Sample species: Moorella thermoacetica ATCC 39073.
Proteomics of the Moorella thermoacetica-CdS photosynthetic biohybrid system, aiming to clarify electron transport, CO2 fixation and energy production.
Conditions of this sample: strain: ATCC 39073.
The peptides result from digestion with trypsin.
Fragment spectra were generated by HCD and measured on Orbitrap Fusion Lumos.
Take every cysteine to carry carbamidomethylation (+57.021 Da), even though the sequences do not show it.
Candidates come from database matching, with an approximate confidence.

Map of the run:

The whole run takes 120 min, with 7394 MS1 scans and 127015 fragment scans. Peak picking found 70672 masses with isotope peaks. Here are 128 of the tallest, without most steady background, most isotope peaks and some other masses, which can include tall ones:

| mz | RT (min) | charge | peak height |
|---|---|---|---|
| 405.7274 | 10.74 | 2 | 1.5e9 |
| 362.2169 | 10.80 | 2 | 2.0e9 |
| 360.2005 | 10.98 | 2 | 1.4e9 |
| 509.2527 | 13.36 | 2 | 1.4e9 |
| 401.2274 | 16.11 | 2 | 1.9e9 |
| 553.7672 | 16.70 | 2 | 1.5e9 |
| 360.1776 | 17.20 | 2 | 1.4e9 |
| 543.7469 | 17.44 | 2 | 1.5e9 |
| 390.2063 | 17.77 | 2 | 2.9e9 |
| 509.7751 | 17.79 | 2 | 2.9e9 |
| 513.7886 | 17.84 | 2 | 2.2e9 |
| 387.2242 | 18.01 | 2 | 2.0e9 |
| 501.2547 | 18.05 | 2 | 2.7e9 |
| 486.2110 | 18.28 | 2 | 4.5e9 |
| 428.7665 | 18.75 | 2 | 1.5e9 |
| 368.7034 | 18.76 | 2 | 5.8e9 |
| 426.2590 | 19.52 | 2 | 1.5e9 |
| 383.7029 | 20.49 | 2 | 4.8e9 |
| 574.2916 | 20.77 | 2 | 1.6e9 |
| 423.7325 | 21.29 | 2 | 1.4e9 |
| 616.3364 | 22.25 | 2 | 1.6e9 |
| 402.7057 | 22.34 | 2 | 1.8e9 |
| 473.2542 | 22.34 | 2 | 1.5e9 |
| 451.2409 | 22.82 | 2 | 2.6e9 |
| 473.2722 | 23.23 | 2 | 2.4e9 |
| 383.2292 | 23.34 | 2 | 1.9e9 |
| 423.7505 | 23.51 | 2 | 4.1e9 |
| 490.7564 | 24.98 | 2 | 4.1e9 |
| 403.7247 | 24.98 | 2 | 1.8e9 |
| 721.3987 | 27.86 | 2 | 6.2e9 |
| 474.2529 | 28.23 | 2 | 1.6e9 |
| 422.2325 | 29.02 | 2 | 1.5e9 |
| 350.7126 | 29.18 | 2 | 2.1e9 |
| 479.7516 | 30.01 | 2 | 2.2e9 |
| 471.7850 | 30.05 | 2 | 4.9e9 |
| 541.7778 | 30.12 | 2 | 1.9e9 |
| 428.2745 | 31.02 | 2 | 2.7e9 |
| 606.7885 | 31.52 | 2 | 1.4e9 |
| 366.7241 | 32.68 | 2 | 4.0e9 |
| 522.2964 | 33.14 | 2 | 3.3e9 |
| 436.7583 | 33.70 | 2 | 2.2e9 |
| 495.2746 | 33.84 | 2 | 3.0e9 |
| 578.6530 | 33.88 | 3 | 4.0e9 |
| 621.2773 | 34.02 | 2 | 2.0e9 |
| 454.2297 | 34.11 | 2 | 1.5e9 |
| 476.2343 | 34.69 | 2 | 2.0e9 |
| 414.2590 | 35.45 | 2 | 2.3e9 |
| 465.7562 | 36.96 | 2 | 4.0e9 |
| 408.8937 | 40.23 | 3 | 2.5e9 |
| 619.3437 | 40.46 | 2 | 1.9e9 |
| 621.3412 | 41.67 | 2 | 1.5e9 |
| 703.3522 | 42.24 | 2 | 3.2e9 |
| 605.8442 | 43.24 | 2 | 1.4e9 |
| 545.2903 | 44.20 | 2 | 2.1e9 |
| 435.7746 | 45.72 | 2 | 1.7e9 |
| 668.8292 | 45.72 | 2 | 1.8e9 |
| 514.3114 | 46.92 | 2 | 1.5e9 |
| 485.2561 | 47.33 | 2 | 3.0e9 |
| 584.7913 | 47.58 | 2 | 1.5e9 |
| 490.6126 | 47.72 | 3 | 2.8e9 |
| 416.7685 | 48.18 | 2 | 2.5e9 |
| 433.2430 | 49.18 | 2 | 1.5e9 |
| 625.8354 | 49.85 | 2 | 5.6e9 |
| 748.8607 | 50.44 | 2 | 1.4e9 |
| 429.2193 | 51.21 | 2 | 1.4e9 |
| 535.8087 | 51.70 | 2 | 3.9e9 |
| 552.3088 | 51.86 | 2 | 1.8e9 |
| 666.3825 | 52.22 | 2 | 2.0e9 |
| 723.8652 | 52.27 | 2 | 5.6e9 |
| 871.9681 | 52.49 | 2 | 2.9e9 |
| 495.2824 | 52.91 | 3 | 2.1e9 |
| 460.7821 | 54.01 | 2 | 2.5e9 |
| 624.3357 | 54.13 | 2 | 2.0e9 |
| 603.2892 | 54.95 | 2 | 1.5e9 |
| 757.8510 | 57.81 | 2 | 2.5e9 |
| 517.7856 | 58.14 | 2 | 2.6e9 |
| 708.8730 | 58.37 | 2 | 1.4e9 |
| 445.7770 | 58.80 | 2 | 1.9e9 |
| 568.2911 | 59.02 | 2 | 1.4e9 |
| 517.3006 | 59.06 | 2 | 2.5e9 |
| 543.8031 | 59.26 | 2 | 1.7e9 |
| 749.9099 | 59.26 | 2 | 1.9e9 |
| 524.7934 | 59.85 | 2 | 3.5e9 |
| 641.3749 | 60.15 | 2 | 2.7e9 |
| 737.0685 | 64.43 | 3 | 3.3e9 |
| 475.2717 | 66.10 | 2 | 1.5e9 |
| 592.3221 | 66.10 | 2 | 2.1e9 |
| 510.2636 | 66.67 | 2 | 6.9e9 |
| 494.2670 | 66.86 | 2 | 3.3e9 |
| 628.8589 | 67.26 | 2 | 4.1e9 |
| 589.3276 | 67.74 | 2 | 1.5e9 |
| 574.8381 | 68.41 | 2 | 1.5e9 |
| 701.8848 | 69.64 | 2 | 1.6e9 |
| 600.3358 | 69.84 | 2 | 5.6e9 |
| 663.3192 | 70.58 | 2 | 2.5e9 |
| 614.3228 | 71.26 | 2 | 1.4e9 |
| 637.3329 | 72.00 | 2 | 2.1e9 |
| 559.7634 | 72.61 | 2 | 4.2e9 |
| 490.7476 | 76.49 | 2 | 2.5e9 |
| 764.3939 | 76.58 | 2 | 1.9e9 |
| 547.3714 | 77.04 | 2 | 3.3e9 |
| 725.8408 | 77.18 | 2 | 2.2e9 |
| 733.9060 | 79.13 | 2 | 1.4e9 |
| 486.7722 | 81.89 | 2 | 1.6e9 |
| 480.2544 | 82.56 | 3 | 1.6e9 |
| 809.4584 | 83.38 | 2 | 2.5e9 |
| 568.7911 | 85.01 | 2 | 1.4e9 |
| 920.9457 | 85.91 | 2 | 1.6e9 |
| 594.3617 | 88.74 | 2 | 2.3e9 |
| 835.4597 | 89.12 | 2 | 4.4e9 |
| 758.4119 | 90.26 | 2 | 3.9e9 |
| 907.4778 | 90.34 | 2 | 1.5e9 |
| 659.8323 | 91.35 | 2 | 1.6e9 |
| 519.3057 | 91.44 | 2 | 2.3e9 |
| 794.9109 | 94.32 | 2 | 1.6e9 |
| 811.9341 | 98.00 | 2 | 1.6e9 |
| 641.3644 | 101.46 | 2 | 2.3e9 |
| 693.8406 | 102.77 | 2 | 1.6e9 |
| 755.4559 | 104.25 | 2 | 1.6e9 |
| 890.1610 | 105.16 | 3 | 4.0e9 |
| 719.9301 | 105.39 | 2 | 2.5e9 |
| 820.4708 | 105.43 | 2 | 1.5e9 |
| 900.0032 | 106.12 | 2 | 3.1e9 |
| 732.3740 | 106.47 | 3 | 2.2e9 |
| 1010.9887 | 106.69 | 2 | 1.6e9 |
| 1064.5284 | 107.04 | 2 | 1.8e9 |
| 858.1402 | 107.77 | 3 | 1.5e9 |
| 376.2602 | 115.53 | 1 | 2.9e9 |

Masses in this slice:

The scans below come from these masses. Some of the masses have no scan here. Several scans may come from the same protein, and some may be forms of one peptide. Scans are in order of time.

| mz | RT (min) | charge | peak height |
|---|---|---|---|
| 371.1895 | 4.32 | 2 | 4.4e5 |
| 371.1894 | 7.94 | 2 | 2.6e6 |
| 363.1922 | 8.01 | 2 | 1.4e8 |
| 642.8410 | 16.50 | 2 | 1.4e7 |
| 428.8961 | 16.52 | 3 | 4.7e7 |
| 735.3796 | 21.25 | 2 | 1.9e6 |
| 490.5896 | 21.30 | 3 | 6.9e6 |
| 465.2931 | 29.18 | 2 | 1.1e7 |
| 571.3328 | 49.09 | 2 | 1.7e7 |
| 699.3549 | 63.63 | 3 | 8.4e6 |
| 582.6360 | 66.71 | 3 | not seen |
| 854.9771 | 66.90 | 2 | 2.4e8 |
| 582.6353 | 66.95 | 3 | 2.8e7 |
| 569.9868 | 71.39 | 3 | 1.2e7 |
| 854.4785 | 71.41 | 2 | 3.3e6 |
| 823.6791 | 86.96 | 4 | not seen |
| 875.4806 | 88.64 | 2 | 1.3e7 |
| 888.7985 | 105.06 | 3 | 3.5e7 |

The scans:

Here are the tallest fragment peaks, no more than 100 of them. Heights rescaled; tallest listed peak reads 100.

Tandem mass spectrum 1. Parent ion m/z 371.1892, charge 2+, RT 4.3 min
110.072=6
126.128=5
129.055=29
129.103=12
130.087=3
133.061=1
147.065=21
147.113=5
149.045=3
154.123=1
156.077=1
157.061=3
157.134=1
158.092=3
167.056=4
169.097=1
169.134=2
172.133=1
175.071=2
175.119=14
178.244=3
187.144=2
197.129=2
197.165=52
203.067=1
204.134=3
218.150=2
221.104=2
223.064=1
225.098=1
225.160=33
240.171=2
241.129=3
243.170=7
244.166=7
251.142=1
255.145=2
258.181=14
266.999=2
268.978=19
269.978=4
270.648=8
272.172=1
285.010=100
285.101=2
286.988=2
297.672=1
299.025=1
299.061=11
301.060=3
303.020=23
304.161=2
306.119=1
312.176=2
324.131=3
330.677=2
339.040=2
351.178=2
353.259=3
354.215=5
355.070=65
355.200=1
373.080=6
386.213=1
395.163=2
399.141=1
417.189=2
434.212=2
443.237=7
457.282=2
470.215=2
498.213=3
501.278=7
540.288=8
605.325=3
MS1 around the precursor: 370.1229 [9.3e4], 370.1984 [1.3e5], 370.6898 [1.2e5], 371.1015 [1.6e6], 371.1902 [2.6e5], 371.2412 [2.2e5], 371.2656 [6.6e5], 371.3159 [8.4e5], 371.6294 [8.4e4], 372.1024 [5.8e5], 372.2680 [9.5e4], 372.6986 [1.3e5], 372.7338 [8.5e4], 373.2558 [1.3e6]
Call: M[Oxidation]HGGVPK [highly likely]
Matched peaks: 147.113 -> y1+ +K, 244.166 -> y2+ +P, 457.282 -> y5+ +GGV, 297.672 -> y6++ +H, 285.101 -> b2+ +M[Oxidation]H, 399.141 -> b4+ +GG, 498.213 -> b5+ +V, 129.103 -> y1-H2O+, 130.087 -> y1-NH3+, 221.104 -> b2-CH4SO+, 434.212 -> b5-CH4SO+, 470.215 -> a5+, 110.072 -> imm. H

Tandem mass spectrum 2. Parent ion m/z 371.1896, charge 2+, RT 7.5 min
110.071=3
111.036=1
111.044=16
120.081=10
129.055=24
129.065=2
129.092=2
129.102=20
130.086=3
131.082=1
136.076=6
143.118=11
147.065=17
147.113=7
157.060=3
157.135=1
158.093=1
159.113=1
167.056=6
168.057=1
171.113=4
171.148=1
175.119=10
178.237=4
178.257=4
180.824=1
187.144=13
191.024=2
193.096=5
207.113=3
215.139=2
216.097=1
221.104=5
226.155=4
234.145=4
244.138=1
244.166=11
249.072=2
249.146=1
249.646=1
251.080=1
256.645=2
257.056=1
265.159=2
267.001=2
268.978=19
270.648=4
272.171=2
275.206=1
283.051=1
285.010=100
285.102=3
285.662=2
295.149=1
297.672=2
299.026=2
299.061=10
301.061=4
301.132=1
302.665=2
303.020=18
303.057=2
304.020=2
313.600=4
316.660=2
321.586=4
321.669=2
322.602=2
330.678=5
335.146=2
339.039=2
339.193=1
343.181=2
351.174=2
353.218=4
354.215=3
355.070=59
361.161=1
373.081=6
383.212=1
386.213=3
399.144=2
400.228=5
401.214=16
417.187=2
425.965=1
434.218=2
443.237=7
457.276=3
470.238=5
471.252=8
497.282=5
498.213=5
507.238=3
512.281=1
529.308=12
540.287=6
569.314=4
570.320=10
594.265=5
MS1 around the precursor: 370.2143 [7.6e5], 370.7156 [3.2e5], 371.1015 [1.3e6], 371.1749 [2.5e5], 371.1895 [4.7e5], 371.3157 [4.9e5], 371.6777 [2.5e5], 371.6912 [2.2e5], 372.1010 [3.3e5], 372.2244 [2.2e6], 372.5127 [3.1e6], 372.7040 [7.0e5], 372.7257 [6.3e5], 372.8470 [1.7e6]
Same precursor as scan 1, but 3 min later. Recurring here: scan 1's b2+, b4+, b5+, y1+, y2+, y5+ and y6++.
Call: M[Oxidation]HGGVPK [highly likely]
Matched peaks: 147.113 -> y1+ +K, 244.166 -> y2+ +P, 457.276 -> y5+ +GGV, 297.672 -> y6++ +H, 285.102 -> b2+ +M[Oxidation]H, 399.144 -> b4+ +GG, 498.213 -> b5+ +V, 129.102 -> y1-H2O+, 130.086 -> y1-NH3+, 226.155 -> y2-H2O+, 221.104 -> b2-CH4SO+, 335.146 -> b4-CH4SO+, 434.218 -> b5-CH4SO+, 339.193 -> p-CH4SO++, 110.071 -> imm. H

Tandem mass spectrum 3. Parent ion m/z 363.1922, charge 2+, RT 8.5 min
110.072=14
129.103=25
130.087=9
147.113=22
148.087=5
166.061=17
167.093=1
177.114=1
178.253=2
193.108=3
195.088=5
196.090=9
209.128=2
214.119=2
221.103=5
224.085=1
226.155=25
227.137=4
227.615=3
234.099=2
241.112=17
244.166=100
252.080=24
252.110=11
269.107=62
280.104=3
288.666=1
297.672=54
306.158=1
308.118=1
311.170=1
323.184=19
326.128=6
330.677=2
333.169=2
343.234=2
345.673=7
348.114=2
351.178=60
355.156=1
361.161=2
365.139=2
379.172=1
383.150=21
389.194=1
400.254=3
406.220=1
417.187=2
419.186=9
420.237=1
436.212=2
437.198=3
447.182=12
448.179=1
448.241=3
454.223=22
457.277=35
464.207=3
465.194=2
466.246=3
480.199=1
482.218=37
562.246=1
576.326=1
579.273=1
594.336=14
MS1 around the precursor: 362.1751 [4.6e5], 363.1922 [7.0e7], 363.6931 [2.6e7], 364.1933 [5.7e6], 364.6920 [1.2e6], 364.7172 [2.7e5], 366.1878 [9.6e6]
Relative to scan 1, this peptide measures about 15.99 Da lighter. Shared peaks include that scan's y1+, y2+, y5+ and y6++. Shifted by that mass: that scan's b2+ to 269.107, b4+ to 383.150, b5+ to 482.218.
Call: MHGGVPK [almost certain]
Matched peaks: 147.113 -> y1+ +K, 244.166 -> y2+ +P, 343.234 -> y3+ +V, 400.254 -> y4+ +G, 457.277 -> y5+ +G, 594.336 -> y6+ +H, 297.672 -> y6++, 269.107 -> b2+ +MH, 326.128 -> b3+ +G, 383.150 -> b4+ +G, 482.218 -> b5+ +V, 579.273 -> b6+ +P, 129.103 -> y1-H2O+, 130.087 -> y1-NH3+, 226.155 -> y2-H2O+, 227.137 -> y2-NH3+, 308.118 -> b3-H2O+, 365.139 -> b4-H2O+, 464.207 -> b5-H2O+, 241.112 -> a2+, 355.156 -> a4+, 454.223 -> a5+, 167.093 -> int HG-CO, 195.088 -> int HG, 214.119 -> int GGV, 252.110 -> int HGG, 311.170 -> int GGVP, 351.178 -> int HGGV, 110.072 -> imm. H

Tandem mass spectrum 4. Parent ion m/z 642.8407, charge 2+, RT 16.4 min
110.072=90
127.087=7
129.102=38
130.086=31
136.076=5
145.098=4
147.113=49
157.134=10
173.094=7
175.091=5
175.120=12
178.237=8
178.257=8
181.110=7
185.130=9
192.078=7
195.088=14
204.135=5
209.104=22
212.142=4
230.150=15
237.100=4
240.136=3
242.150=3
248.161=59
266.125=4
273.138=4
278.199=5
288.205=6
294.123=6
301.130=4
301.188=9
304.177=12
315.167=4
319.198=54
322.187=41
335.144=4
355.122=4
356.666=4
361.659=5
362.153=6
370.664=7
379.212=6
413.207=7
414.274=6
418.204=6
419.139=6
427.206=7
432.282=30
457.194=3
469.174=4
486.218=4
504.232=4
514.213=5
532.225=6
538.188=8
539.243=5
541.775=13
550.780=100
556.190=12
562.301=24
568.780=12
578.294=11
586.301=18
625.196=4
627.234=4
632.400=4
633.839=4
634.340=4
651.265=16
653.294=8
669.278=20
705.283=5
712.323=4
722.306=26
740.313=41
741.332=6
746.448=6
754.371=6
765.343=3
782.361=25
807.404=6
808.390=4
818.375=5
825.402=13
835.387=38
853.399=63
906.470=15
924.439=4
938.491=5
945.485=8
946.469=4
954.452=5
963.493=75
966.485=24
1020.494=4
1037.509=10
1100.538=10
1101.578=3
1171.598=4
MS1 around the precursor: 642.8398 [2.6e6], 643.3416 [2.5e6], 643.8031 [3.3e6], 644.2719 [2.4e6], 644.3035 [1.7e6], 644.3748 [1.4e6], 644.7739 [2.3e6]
Call: IAHGCNSIIATK [almost certain]
Matched peaks: 147.113 -> y1+ +K, 248.161 -> y2+ +T, 319.198 -> y3+ +A, 432.282 -> y4+ +I, 632.400 -> y6+ +SI, 746.448 -> y7+ +N, 906.470 -> y8+ +C, 963.493 -> y9+ +G, 1100.538 -> y10+ +H, 550.780 -> y10++, 1171.598 -> y11+ +A, 586.301 -> y11++, 185.130 -> b2+ +IA, 322.187 -> b3+ +H, 379.212 -> b4+ +G, 539.243 -> b5+ +C, 653.294 -> b6+ +N, 740.313 -> b7+ +S, 370.664 -> b7++, 853.399 -> b8+ +I, 427.206 -> b8++, 966.485 -> b9+ +I, 1037.509 -> b10+ +A, 129.102 -> y1-H2O+, 130.086 -> y1-NH3+, 230.150 -> y2-H2O+, 301.188 -> y3-H2O+, 414.274 -> y4-H2O+, 945.485 -> y9-H2O+, 946.469 -> y9-NH3+, 541.775 -> y10-H2O++, 304.177 -> b3-H2O+, 722.306 -> b7-H2O+, 361.659 -> b7-H2O++, 362.153 -> b7-NH3++, 835.387 -> b8-H2O+, 418.204 -> b8-H2O++, 1020.494 -> b10-NH3+, 157.134 -> a2+, 712.323 -> a7+, 825.402 -> a8+, 938.491 -> a9+, 633.839 -> p-H2O++, 145.098 -> int AT-CO, 173.094 -> int AT, 181.110 -> int AH-CO, 195.088 -> int HG, 209.104 -> int AH, 266.125 -> int AHG, 315.167 -> int NSI, 110.072 -> imm. H, 634.340 -> p-H2O++ M+1

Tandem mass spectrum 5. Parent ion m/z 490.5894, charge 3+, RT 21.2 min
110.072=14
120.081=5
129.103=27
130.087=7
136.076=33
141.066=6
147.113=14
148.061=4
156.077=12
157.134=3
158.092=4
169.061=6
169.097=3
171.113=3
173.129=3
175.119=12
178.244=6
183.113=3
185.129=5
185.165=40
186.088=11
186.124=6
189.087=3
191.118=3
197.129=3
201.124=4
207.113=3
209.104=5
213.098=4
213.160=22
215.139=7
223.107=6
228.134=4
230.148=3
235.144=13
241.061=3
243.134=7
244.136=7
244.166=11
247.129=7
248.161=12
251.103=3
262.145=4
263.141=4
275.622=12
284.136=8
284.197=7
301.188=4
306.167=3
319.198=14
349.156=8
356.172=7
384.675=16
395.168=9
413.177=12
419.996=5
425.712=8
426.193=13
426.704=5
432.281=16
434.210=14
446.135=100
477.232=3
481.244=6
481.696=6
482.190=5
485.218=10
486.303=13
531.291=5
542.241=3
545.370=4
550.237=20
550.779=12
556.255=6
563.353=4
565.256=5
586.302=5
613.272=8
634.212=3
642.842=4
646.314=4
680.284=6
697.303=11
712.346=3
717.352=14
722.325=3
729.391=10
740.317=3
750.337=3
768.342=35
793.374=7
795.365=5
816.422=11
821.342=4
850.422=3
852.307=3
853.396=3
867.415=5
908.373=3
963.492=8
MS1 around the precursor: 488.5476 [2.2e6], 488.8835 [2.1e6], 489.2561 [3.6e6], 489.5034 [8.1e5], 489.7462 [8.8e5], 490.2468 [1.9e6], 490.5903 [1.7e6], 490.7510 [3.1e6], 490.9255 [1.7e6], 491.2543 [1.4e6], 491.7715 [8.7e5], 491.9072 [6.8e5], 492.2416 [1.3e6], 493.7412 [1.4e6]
Compared with scan 4, the neutral mass is about 185.08 Da heavier. The peaks in common include that scan's y1+, y2+, y3+, y4+, y9+, y10++ and y11++.
Call: ANIAHGCNSIIATK [almost certain]
Matched peaks: 147.113 -> y1+ +K, 248.161 -> y2+ +T, 319.198 -> y3+ +A, 432.281 -> y4+ +I, 545.370 -> y5+ +I, 963.492 -> y9+, 550.779 -> y10++ +H, 586.302 -> y11++ +A, 642.842 -> y12++ +I, 186.088 -> b2+ +AN, 129.103 -> y1-H2O+, 130.087 -> y1-NH3+, 230.148 -> y2-H2O+, 301.188 -> y3-H2O+, 169.061 -> b2-NH3+, 821.342 -> b8-NH3+, 908.373 -> b9-NH3+, 158.092 -> a2+, 110.072 -> imm. H

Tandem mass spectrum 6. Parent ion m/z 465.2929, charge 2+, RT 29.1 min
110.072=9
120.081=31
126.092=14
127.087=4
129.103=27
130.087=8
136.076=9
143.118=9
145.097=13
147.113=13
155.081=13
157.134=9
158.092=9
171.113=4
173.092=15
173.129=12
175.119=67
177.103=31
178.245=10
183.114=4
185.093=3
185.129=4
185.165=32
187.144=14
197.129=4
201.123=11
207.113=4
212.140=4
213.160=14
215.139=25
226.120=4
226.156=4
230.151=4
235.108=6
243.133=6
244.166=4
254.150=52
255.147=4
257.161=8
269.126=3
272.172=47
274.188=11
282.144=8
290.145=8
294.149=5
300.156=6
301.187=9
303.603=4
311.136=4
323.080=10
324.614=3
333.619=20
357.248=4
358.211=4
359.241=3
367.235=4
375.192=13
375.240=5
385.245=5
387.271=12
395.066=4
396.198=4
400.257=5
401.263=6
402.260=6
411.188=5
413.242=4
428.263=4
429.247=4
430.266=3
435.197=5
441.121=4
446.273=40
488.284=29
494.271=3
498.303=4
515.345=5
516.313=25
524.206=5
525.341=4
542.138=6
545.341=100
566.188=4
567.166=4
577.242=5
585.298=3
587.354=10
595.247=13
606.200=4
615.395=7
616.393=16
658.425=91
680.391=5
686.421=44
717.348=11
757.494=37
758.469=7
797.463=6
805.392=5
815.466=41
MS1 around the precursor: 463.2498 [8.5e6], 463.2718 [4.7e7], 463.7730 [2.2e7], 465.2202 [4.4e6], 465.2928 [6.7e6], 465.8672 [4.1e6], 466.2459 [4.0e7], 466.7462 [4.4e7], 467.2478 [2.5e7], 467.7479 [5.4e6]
Call: ATVIVATVR [almost certain]
Matched peaks: 175.119 -> y1+ +R, 274.188 -> y2+ +V, 446.273 -> y4+ +AT, 545.341 -> y5+ +V, 658.425 -> y6+ +I, 757.494 -> y7+ +V, 173.092 -> b2+ +AT, 385.245 -> b4+ +VI, 158.092 -> y1-NH3+, 257.161 -> y2-NH3+, 358.211 -> y3-NH3+, 428.263 -> y4-H2O+, 429.247 -> y4-NH3+, 155.081 -> b2-H2O+, 254.150 -> b3-H2O+, 367.235 -> b4-H2O+, 145.097 -> a2+, 244.166 -> a3+, 357.248 -> a4+

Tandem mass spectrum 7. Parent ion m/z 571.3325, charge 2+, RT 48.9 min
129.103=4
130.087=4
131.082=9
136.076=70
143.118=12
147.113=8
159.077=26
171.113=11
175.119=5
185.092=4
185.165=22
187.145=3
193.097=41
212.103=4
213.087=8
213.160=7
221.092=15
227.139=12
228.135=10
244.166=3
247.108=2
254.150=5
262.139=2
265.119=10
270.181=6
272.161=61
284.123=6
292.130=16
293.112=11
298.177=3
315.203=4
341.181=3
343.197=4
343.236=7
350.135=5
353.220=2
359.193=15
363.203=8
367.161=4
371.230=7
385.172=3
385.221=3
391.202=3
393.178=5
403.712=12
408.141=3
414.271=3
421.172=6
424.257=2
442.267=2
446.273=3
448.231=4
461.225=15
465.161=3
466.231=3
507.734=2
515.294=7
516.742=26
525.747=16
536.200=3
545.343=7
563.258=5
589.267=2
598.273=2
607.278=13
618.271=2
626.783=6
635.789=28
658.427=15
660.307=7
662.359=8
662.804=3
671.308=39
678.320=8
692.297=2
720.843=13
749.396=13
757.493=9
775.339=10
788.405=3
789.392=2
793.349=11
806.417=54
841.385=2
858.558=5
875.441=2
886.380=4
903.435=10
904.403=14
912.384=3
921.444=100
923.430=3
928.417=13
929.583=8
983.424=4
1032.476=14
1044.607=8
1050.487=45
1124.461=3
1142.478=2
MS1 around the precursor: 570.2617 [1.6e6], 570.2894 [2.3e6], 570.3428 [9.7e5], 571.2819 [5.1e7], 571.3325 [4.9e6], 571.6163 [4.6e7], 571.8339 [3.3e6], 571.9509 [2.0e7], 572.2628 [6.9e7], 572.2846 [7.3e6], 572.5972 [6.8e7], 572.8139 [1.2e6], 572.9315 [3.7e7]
Against scan 6, this peptide measures about 212.08 Da heavier. Recurring here: scan 6's y1+, y4+, y5+, y6+ and y7+. Shifted by that mass: scan 6's b2+ to 385.172 (b4+ here).
Call: PDATVIVATVR [highly likely]
Matched peaks: 175.119 -> y1+ +R, 446.273 -> y4+ +ATV, 545.343 -> y5+ +V, 658.427 -> y6+ +I, 757.493 -> y7+ +V, 929.583 -> y9+ +AT, 1044.607 -> y10+ +D, 213.087 -> b2+ +PD, 284.123 -> b3+ +A, 385.172 -> b4+ +T, 367.161 -> b4-H2O+, 466.231 -> b5-H2O+, 185.092 -> a2+

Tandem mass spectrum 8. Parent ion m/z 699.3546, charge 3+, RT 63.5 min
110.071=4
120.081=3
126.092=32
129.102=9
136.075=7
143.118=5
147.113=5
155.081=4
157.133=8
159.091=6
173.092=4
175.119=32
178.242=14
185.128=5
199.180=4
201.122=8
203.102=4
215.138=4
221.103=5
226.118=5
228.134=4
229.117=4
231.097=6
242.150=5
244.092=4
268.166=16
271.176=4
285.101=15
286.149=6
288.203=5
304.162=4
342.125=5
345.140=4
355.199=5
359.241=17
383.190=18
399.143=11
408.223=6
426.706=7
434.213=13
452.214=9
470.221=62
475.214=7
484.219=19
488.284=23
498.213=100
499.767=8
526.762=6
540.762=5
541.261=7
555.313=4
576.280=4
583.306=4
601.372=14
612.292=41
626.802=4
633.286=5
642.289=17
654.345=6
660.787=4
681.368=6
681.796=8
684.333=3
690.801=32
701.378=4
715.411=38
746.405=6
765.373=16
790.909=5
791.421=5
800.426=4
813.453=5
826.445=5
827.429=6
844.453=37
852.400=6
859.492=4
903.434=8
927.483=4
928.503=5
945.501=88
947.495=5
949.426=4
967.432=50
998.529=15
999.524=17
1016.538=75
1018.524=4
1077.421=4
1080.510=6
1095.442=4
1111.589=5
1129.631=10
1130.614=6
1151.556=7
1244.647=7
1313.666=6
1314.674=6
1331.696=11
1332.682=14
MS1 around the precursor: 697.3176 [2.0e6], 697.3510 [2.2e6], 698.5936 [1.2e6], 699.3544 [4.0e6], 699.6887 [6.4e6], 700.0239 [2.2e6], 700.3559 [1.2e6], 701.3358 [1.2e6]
Relative to scan 2, this peptide measures about 1354.68 Da heavier. Recurring here: that scan's b2+, b4+ and b5+.
Call: M[Oxidation]HGGVPK[Acetyl]SDLATENLEALR [highly likely]
Matched peaks: 175.119 -> y1+ +R, 288.203 -> y2+ +L, 359.241 -> y3+ +A, 488.284 -> y4+ +E, 601.372 -> y5+ +L, 715.411 -> y6+ +N, 844.453 -> y7+ +E, 945.501 -> y8+ +T, 1016.538 -> y9+ +A, 1129.631 -> y10+ +L, 1244.647 -> y11+ +D, 285.101 -> b2+ +M[Oxidation]H, 342.125 -> b3+ +G, 399.143 -> b4+ +G, 498.213 -> b5+ +V, 765.373 -> b7+ +PK[Acetyl], 383.190 -> b7++, 852.400 -> b8+ +S, 426.706 -> b8++, 967.432 -> b9+ +D, 484.219 -> b9++, 1080.510 -> b10+ +L, 540.762 -> b10++, 1151.556 -> b11+ +A, 576.280 -> b11++, 626.802 -> b12++ +T, 271.176 -> y2-NH3+, 826.445 -> y7-H2O+, 827.429 -> y7-NH3+, 927.483 -> y8-H2O+, 998.529 -> y9-H2O+, 499.767 -> y9-H2O++, 1313.666 -> y12-H2O+, 221.103 -> b2-CH4SO+, 434.213 -> b5-CH4SO+, 701.378 -> b7-CH4SO+, 903.434 -> b9-CH4SO+, 949.426 -> b9-H2O+, 475.214 -> b9-H2O++, 470.221 -> a5+, 155.081 -> int AT-H2O, 157.133 -> int LA-CO, 173.092 -> int AT, 185.128 -> int LA, 201.122 -> int DL-CO, 203.102 -> int TE-CO, 228.134 -> int NL, 229.117 -> int DL, 231.097 -> int TE, 244.092 -> int EN, 268.166 -> int PK[Acetyl], 345.140 -> int TEN, 355.199 -> int PK[Acetyl]S, 583.306 -> int PK[Acetyl]SDL, 654.345 -> int PK[Acetyl]SDLA, 110.071 -> imm. H, 126.092 -> imm. K(ac)-NH3, 143.118 -> imm. K(ac), 541.261 -> b10++ M+1, 999.524 -> y9-H2O+ M+1, 1314.674 -> y12-H2O+ M+1

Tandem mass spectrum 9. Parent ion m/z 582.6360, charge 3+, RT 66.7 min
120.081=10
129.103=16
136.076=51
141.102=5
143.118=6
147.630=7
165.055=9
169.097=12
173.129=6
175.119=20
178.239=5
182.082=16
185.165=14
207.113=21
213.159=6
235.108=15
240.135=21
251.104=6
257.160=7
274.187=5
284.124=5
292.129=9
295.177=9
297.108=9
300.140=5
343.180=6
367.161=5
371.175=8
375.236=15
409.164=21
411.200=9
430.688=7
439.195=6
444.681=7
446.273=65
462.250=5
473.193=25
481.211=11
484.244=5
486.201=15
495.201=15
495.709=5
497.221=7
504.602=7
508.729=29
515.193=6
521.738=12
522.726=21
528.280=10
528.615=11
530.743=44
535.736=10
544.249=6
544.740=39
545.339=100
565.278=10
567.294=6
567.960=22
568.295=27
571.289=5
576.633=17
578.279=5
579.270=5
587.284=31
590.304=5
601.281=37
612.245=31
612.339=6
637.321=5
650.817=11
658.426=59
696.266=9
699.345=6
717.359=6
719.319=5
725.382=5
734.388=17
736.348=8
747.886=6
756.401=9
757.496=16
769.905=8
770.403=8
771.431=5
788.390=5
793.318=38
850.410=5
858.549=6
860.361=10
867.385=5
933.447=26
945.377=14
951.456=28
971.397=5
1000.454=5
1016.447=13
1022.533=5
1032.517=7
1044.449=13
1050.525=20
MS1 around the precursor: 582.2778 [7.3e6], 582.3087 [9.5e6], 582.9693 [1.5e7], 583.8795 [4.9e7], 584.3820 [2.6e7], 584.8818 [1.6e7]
Against scan 7, the neutral mass is about 604.24 Da heavier. Recurring here: scan 7's y1+, y4+, y5+, y6+ and y7+.
Call: YAGFKPDATVIVATVR and a calcium ion in place of two protons (+37.947 Da), position not fixed by the fragments [highly likely]
Matched peaks: 175.119 -> y1+ +R, 274.187 -> y2+ +V, 375.236 -> y3+ +T, 446.273 -> y4+ +A, 545.339 -> y5+ +V, 658.426 -> y6+ +I, 757.496 -> y7+ +V, 858.549 -> y8+ +T, 590.304 -> y11++ +PD[Cation:Ca]A, 756.401 -> y14++ +GFK, 504.602 -> y14+++, 528.280 -> y15+++ +A, 235.108 -> b2+ +YA, 292.129 -> b3+ +G, 439.195 -> b4+ +F, 567.294 -> b5+ +K, 409.164 -> b7++ +PD[Cation:Ca], 444.681 -> b8++ +A, 495.201 -> b9++ +T, 544.740 -> b10++ +V, 601.281 -> b11++ +I, 650.817 -> b12++ +V, 257.160 -> y2-NH3+, 747.886 -> y14-NH3++, 971.397 -> b9-H2O+, 486.201 -> b9-H2O++, 535.736 -> b10-H2O++, 207.113 -> a2+, 576.633 -> p-H2O+++, 185.165 -> int VI-CO, 213.159 -> int VI, 120.081 -> imm. F, 136.076 -> imm. Y, 528.615 -> y15+++ M+1

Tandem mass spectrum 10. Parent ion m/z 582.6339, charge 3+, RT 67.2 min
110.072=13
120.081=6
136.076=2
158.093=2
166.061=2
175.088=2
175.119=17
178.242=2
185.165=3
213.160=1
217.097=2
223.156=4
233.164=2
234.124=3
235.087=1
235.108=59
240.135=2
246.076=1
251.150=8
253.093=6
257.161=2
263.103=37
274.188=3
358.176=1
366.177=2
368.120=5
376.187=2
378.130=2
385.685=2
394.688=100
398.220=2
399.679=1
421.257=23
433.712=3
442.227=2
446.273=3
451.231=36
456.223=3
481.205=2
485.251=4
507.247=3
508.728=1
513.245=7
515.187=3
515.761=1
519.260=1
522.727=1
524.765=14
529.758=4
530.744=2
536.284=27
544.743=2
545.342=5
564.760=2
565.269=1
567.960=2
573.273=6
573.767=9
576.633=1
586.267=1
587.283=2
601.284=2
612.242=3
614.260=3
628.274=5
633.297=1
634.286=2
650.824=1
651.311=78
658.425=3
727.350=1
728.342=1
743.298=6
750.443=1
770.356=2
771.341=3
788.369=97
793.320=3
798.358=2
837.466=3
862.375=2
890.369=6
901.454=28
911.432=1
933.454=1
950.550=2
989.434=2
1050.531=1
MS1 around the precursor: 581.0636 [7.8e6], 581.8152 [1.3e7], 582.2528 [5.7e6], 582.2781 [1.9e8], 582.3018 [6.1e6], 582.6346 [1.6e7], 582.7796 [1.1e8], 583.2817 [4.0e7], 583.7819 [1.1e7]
Call: YAGFKPDATVIVATVR plus a calcium ion in place of two protons (+37.947 Da), site not determined [about even]
Matched peaks: 175.119 -> y1+ +R, 274.188 -> y2+ +V, 446.273 -> y4+ +AT, 545.342 -> y5+ +V, 658.425 -> y6+ +I, 235.108 -> b2+ +YA, 544.743 -> b10++, 601.284 -> b11++ +I, 158.093 -> y1-NH3+, 257.161 -> y2-NH3+, 421.257 -> y8-NH3++, 217.097 -> b2-H2O+, 728.342 -> b14-NH3++, 576.633 -> p-H2O+++, 120.081 -> imm. F, 136.076 -> imm. Y

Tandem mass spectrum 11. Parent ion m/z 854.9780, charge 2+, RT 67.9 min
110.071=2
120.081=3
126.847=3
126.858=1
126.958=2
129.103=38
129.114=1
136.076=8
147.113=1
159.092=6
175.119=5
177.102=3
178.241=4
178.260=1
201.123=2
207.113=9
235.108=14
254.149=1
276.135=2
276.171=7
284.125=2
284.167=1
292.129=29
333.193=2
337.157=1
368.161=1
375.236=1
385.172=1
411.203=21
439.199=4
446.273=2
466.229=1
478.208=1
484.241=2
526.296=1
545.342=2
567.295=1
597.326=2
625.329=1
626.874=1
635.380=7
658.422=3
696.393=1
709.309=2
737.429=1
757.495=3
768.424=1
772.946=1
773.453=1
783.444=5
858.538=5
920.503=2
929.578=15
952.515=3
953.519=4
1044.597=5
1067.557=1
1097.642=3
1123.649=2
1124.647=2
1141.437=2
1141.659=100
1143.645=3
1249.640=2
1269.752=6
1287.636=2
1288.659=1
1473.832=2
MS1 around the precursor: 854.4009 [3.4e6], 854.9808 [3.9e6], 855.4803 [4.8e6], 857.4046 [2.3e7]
Call: YAGFKPDATVIVATVR selected as M+1 [almost certain]
Matched peaks: 175.119 -> y1+ +R, 375.236 -> y3+ +TV, 446.273 -> y4+ +A, 545.342 -> y5+ +V, 658.422 -> y6+ +I, 757.495 -> y7+ +V, 858.538 -> y8+ +T, 929.578 -> y9+ +A, 1044.597 -> y10+ +D, 1141.659 -> y11+ +P, 1269.752 -> y12+ +K, 635.380 -> y12++, 1473.832 -> y14+ +GF, 737.429 -> y14++, 772.946 -> y15++ +A, 235.108 -> b2+ +YA, 292.129 -> b3+ +G, 439.199 -> b4+ +F, 567.295 -> b5+ +K, 1123.649 -> y11-H2O+, 626.874 -> y12-NH3++, 207.113 -> a2+, 411.203 -> a4+, 201.123 -> int TV, 276.135 -> int AGF, 276.171 -> int FK, 284.125 -> int PDA, 333.193 -> int GFK, 385.172 -> int PDAT, 484.241 -> int PDATV, 597.326 -> int PDATVI, 120.081 -> imm. F, 129.114 -> imm. R, 136.076 -> imm. Y, 773.453 -> y15++ M+1, 1124.647 -> y11-H2O+ M+1

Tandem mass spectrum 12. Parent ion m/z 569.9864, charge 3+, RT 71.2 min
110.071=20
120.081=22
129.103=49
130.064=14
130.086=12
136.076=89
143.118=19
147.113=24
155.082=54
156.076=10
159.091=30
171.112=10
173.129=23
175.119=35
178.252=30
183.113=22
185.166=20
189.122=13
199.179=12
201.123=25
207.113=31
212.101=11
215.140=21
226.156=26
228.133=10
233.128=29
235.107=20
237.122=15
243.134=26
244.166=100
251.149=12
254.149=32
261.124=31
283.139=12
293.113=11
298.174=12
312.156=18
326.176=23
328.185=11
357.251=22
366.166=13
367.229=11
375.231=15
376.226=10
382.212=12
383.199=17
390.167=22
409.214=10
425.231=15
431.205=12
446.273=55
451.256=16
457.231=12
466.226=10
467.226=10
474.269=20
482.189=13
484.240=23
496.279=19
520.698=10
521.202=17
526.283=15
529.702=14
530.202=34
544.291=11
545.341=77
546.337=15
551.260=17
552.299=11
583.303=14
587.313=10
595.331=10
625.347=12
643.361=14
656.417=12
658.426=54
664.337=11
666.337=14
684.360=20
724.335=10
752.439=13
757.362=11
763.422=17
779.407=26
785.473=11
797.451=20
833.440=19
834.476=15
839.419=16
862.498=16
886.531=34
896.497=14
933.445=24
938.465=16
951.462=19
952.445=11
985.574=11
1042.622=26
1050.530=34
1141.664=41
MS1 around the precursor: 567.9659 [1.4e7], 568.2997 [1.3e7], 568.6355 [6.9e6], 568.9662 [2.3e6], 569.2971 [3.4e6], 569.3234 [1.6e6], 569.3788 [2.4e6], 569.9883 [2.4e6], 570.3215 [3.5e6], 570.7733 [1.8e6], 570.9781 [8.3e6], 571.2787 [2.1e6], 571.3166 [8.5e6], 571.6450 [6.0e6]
Relative to scan 9, the neutral mass is about 37.95 Da lighter. Shared peaks include that scan's b2+, y1+, y3+, y4+, y5+ and y6+.
Call: YAGFKPDATVIVATVR [almost certain]
Matched peaks: 175.119 -> y1+ +R, 375.231 -> y3+ +TV, 446.273 -> y4+ +A, 545.341 -> y5+ +V, 658.426 -> y6+ +I, 1141.664 -> y11+, 235.107 -> b2+ +YA, 951.462 -> b9+, 1050.530 -> b10+ +V, 933.445 -> b9-H2O+, 467.226 -> b9-H2O++, 207.113 -> a2+, 484.240 -> int PDATV, 120.081 -> imm. F, 136.076 -> imm. Y

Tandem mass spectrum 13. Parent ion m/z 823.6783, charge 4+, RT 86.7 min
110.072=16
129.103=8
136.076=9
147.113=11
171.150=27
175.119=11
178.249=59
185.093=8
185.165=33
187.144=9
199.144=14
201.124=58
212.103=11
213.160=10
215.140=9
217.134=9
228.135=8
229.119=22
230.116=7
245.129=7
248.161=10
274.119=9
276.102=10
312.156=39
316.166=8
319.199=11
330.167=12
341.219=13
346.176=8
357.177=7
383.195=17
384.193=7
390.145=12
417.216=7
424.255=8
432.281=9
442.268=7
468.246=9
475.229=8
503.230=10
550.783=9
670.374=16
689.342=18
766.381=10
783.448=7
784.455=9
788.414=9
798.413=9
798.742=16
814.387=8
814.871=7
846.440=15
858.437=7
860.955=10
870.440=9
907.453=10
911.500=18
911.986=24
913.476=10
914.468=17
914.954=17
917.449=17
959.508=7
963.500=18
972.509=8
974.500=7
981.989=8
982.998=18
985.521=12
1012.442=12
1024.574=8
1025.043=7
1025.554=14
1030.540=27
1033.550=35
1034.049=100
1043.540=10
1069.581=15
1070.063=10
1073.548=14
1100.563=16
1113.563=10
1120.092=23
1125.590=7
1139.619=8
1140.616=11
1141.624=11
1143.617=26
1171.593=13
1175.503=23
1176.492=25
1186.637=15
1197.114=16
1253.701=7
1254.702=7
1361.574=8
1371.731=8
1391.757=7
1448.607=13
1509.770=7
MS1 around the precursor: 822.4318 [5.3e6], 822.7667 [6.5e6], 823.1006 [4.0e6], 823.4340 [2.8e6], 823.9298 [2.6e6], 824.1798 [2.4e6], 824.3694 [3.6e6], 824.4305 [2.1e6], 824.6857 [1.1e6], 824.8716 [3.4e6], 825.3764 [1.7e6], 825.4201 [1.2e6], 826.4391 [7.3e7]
Relative to scan 5, this peptide measures about 1821.94 Da heavier. The peaks in common include scan 5's y1+, y2+, y3+, y4+, y9+ and y10++.
Call: LVQTLENTPAFIHGGPFANIAHGCNSIIATK [highly likely]
Matched peaks: 147.113 -> y1+ +K, 248.161 -> y2+ +T, 319.199 -> y3+ +A, 432.281 -> y4+ +I, 963.500 -> y9+, 1100.563 -> y10+ +H, 550.783 -> y10++, 1171.593 -> y11+ +A, 914.468 -> y18++, 982.998 -> y19++ +H, 1197.114 -> y23++, 798.413 -> y23+++, 213.160 -> b2+ +LV, 341.219 -> b3+ +Q, 442.268 -> b4+ +T, 911.986 -> b17++, 129.103 -> y1-H2O+, 1030.540 -> y20-H2O++, 424.255 -> b4-H2O+, 185.165 -> a2+, 212.103 -> int GGP, 316.166 -> int PAF, 357.177 -> int LEN, 417.216 -> int TPAF, 110.072 -> imm. H, 798.742 -> y23+++ M+1

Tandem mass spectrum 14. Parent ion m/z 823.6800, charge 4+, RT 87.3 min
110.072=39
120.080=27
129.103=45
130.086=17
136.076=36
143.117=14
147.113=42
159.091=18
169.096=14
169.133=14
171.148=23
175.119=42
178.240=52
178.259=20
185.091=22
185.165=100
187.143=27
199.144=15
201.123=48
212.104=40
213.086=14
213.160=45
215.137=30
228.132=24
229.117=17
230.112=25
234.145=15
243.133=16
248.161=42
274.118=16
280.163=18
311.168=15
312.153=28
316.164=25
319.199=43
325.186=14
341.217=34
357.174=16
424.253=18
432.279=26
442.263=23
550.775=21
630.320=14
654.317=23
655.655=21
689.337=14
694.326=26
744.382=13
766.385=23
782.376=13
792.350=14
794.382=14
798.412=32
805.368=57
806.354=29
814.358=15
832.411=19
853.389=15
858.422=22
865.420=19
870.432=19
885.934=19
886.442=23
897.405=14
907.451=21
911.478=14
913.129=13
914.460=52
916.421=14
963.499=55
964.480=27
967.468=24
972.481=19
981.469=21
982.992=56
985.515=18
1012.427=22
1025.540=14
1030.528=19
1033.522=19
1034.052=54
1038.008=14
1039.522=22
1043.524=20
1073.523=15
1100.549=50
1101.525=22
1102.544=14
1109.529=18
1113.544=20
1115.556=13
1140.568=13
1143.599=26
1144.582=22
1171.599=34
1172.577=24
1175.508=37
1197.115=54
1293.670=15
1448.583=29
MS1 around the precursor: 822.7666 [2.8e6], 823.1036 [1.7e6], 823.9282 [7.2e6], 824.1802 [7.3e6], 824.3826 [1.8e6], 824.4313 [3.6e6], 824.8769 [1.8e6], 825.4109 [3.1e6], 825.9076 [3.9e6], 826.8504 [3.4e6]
The same precursor as scan 13. The peaks in common include that scan's y9+, y10+, y10++, y11+, y18++, y19++, y23++ and y23+++.
Call: LVQTLENTPAFIHGGPFANIAHGCNSIIATK [almost certain]
Matched peaks: 147.113 -> y1+ +K, 248.161 -> y2+ +T, 319.199 -> y3+ +A, 432.279 -> y4+ +I, 963.499 -> y9+, 1100.549 -> y10+ +H, 550.775 -> y10++, 1171.599 -> y11+ +A, 885.934 -> y17++, 914.460 -> y18++ +G, 982.992 -> y19++ +H, 655.655 -> y19+++, 1039.522 -> y20++ +I, 1197.115 -> y23++ +PAF, 798.412 -> y23+++, 913.129 -> y26+++ +ENT, 213.160 -> b2+ +LV, 341.217 -> b3+ +Q, 442.263 -> b4+ +T, 129.103 -> y1-H2O+, 130.086 -> y1-NH3+, 1030.528 -> y20-H2O++, 424.253 -> b4-H2O+, 185.165 -> a2+, 212.104 -> int GGP, 316.164 -> int PAF, 357.174 -> int LEN, 110.072 -> imm. H, 120.080 -> imm. F, 886.442 -> y17++ M+1

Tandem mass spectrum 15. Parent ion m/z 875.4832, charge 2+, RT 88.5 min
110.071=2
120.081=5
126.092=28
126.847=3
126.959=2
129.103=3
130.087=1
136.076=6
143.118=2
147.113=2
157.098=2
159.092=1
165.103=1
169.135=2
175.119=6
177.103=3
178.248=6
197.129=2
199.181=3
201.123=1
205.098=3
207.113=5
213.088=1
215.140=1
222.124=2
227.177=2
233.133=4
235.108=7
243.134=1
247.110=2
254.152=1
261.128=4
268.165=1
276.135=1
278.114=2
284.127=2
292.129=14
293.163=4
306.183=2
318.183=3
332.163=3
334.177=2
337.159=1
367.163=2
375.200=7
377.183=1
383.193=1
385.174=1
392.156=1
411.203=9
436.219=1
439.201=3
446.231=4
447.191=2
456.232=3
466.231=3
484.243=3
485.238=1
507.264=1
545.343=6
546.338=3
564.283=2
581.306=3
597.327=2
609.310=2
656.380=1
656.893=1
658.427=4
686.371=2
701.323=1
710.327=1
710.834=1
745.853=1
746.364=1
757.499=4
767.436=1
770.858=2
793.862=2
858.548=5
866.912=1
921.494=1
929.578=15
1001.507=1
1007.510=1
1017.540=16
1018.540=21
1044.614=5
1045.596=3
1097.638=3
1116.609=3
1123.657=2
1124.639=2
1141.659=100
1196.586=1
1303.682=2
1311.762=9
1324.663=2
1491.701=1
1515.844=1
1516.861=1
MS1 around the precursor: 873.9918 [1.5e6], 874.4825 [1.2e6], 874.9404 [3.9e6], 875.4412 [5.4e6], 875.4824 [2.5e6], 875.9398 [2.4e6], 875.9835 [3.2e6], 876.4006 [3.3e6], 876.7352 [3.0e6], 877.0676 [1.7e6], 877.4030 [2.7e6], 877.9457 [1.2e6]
Relative to scan 12, this peptide measures about 42.01 Da heavier. Recurring here: that scan's b2+, y1+, y5+, y6+ and y11+.
Call: YAGFK[Acetyl]PDATVIVATVR [highly likely]
Matched peaks: 175.119 -> y1+ +R, 545.343 -> y5+, 658.427 -> y6+ +I, 757.499 -> y7+ +V, 858.548 -> y8+ +T, 929.578 -> y9+ +A, 1044.614 -> y10+ +D, 1141.659 -> y11+ +P, 1311.762 -> y12+ +K[Acetyl], 656.380 -> y12++, 1515.844 -> y14+ +GF, 235.108 -> b2+ +YA, 292.129 -> b3+ +G, 439.201 -> b4+ +F, 609.310 -> b5+ +K[Acetyl], 1123.657 -> y11-H2O+, 1124.639 -> y11-NH3+, 207.113 -> a2+, 411.203 -> a4+, 581.306 -> a5+, 177.103 -> int GF-CO, 201.123 -> int TV, 205.098 -> int GF, 213.088 -> int PD, 268.165 -> int K[Acetyl]P, 276.135 -> int AGF, 284.127 -> int PDA, 318.183 -> int FK[Acetyl], 383.193 -> int K[Acetyl]PD, 385.174 -> int PDAT, 484.243 -> int PDATV, 597.327 -> int PDATVI, 120.081 -> imm. F, 126.092 -> imm. K(ac)-NH3, 136.076 -> imm. Y, 143.118 -> imm. K(ac)

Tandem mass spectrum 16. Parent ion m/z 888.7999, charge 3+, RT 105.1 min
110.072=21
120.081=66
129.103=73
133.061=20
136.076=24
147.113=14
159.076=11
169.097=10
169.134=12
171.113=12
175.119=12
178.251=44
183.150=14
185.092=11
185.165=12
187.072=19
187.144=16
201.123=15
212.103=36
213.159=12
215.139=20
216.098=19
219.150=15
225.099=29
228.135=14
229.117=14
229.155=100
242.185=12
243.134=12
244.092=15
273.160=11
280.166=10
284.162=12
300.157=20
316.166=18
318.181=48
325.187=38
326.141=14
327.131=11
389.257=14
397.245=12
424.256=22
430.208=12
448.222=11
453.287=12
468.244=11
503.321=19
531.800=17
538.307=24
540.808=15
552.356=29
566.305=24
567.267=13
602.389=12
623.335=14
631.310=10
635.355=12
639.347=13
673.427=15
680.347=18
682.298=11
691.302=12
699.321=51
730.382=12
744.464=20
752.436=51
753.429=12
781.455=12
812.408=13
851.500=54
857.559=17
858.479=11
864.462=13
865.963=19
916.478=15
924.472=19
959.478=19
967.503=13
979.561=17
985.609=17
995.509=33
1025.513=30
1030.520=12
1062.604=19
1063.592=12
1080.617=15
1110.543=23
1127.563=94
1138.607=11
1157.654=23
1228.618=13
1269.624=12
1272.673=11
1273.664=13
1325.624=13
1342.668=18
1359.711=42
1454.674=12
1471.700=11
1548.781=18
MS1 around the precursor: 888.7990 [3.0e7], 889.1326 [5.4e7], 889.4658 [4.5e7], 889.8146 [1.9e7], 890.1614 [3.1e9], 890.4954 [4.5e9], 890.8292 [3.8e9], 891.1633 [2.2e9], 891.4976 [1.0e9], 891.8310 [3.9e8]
Call: DAIKPNLVQTLENTPAFIHGGPFAN [almost certain]
Matched peaks: 133.061 -> y1+ +N, 448.222 -> y4+ +PFA, 699.321 -> y7+ +HGG, 812.408 -> y8+ +I, 959.478 -> y9+ +F, 1030.520 -> y10+ +A, 1127.563 -> y11+ +P, 1228.618 -> y12+ +T, 1342.668 -> y13+ +N, 1471.700 -> y14+ +E, 187.072 -> b2+ +DA, 300.157 -> b3+ +I, 639.347 -> b6+ +KPN, 752.436 -> b7+ +L, 851.500 -> b8+ +V, 979.561 -> b9+ +Q, 1080.617 -> b10+ +T, 540.808 -> b10++, 430.208 -> y4-H2O+, 682.298 -> y7-NH3+, 1110.543 -> y11-NH3+, 1325.624 -> y13-NH3+, 1454.674 -> y14-NH3+, 1062.604 -> b10-H2O+, 1063.592 -> b10-NH3+, 531.800 -> b10-H2O++, 159.076 -> a2+, 212.103 -> int GGP, 316.166 -> int PAF, 325.187 -> int PNL, 424.256 -> int PNLV, 453.287 -> int IKPN, 623.335 -> int PAFIHG, 110.072 -> imm. H, 120.081 -> imm. F

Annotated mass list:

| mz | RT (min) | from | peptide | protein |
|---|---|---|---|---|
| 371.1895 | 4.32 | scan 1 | M[Oxidation]HGGVPK | fhs |
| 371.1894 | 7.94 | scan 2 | M[Oxidation]HGGVPK | fhs |
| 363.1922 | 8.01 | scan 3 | MHGGVPK | fhs |
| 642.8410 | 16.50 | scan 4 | IAHGCNSIIATK | fhs |
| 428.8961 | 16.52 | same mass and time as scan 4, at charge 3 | IAHGCNSIIATK | fhs |
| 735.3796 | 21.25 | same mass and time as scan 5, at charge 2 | ANIAHGCNSIIATK | fhs |
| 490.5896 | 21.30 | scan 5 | ANIAHGCNSIIATK | fhs |
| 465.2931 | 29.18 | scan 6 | ATVIVATVR | fhs |
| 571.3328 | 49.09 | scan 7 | PDATVIVATVR | fhs |
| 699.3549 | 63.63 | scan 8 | M[Oxidation]HGGVPK[Acetyl]SDLATENLEALR | fhs |
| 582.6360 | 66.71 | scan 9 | YAGFKPDATVIVATVR with a calcium ion in place of two protons (+37.947 Da); the site is not settled | fhs |
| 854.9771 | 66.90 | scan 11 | YAGFKPDATVIVATVR selected as M+1 | fhs |
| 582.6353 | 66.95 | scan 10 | YAGFKPDATVIVATVR + a calcium ion in place of two protons (+37.947 Da) (site open) (only a guess) | fhs, if the peptide is right |
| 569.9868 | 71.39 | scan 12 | YAGFKPDATVIVATVR | fhs |
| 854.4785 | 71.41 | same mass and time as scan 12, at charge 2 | YAGFKPDATVIVATVR | fhs |
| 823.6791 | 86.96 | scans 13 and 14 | LVQTLENTPAFIHGGPFANIAHGCNSIIATK | fhs |
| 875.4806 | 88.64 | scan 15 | YAGFK[Acetyl]PDATVIVATVR | fhs |
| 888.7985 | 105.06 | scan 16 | DAIKPNLVQTLENTPAFIHGGPFAN | fhs |

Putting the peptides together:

- Scans 1, 2, 3, 4, 5, 6, 7, 8, 9, 11, 12, 13, 14, 15 and 16: 9 peptides of Formate--tetrahydrofolate ligase (fhs, Q2RM91). These scans cover residues 253-289, 320-335 and 339-357 of its 559 residues. Scan 10 may belong here too.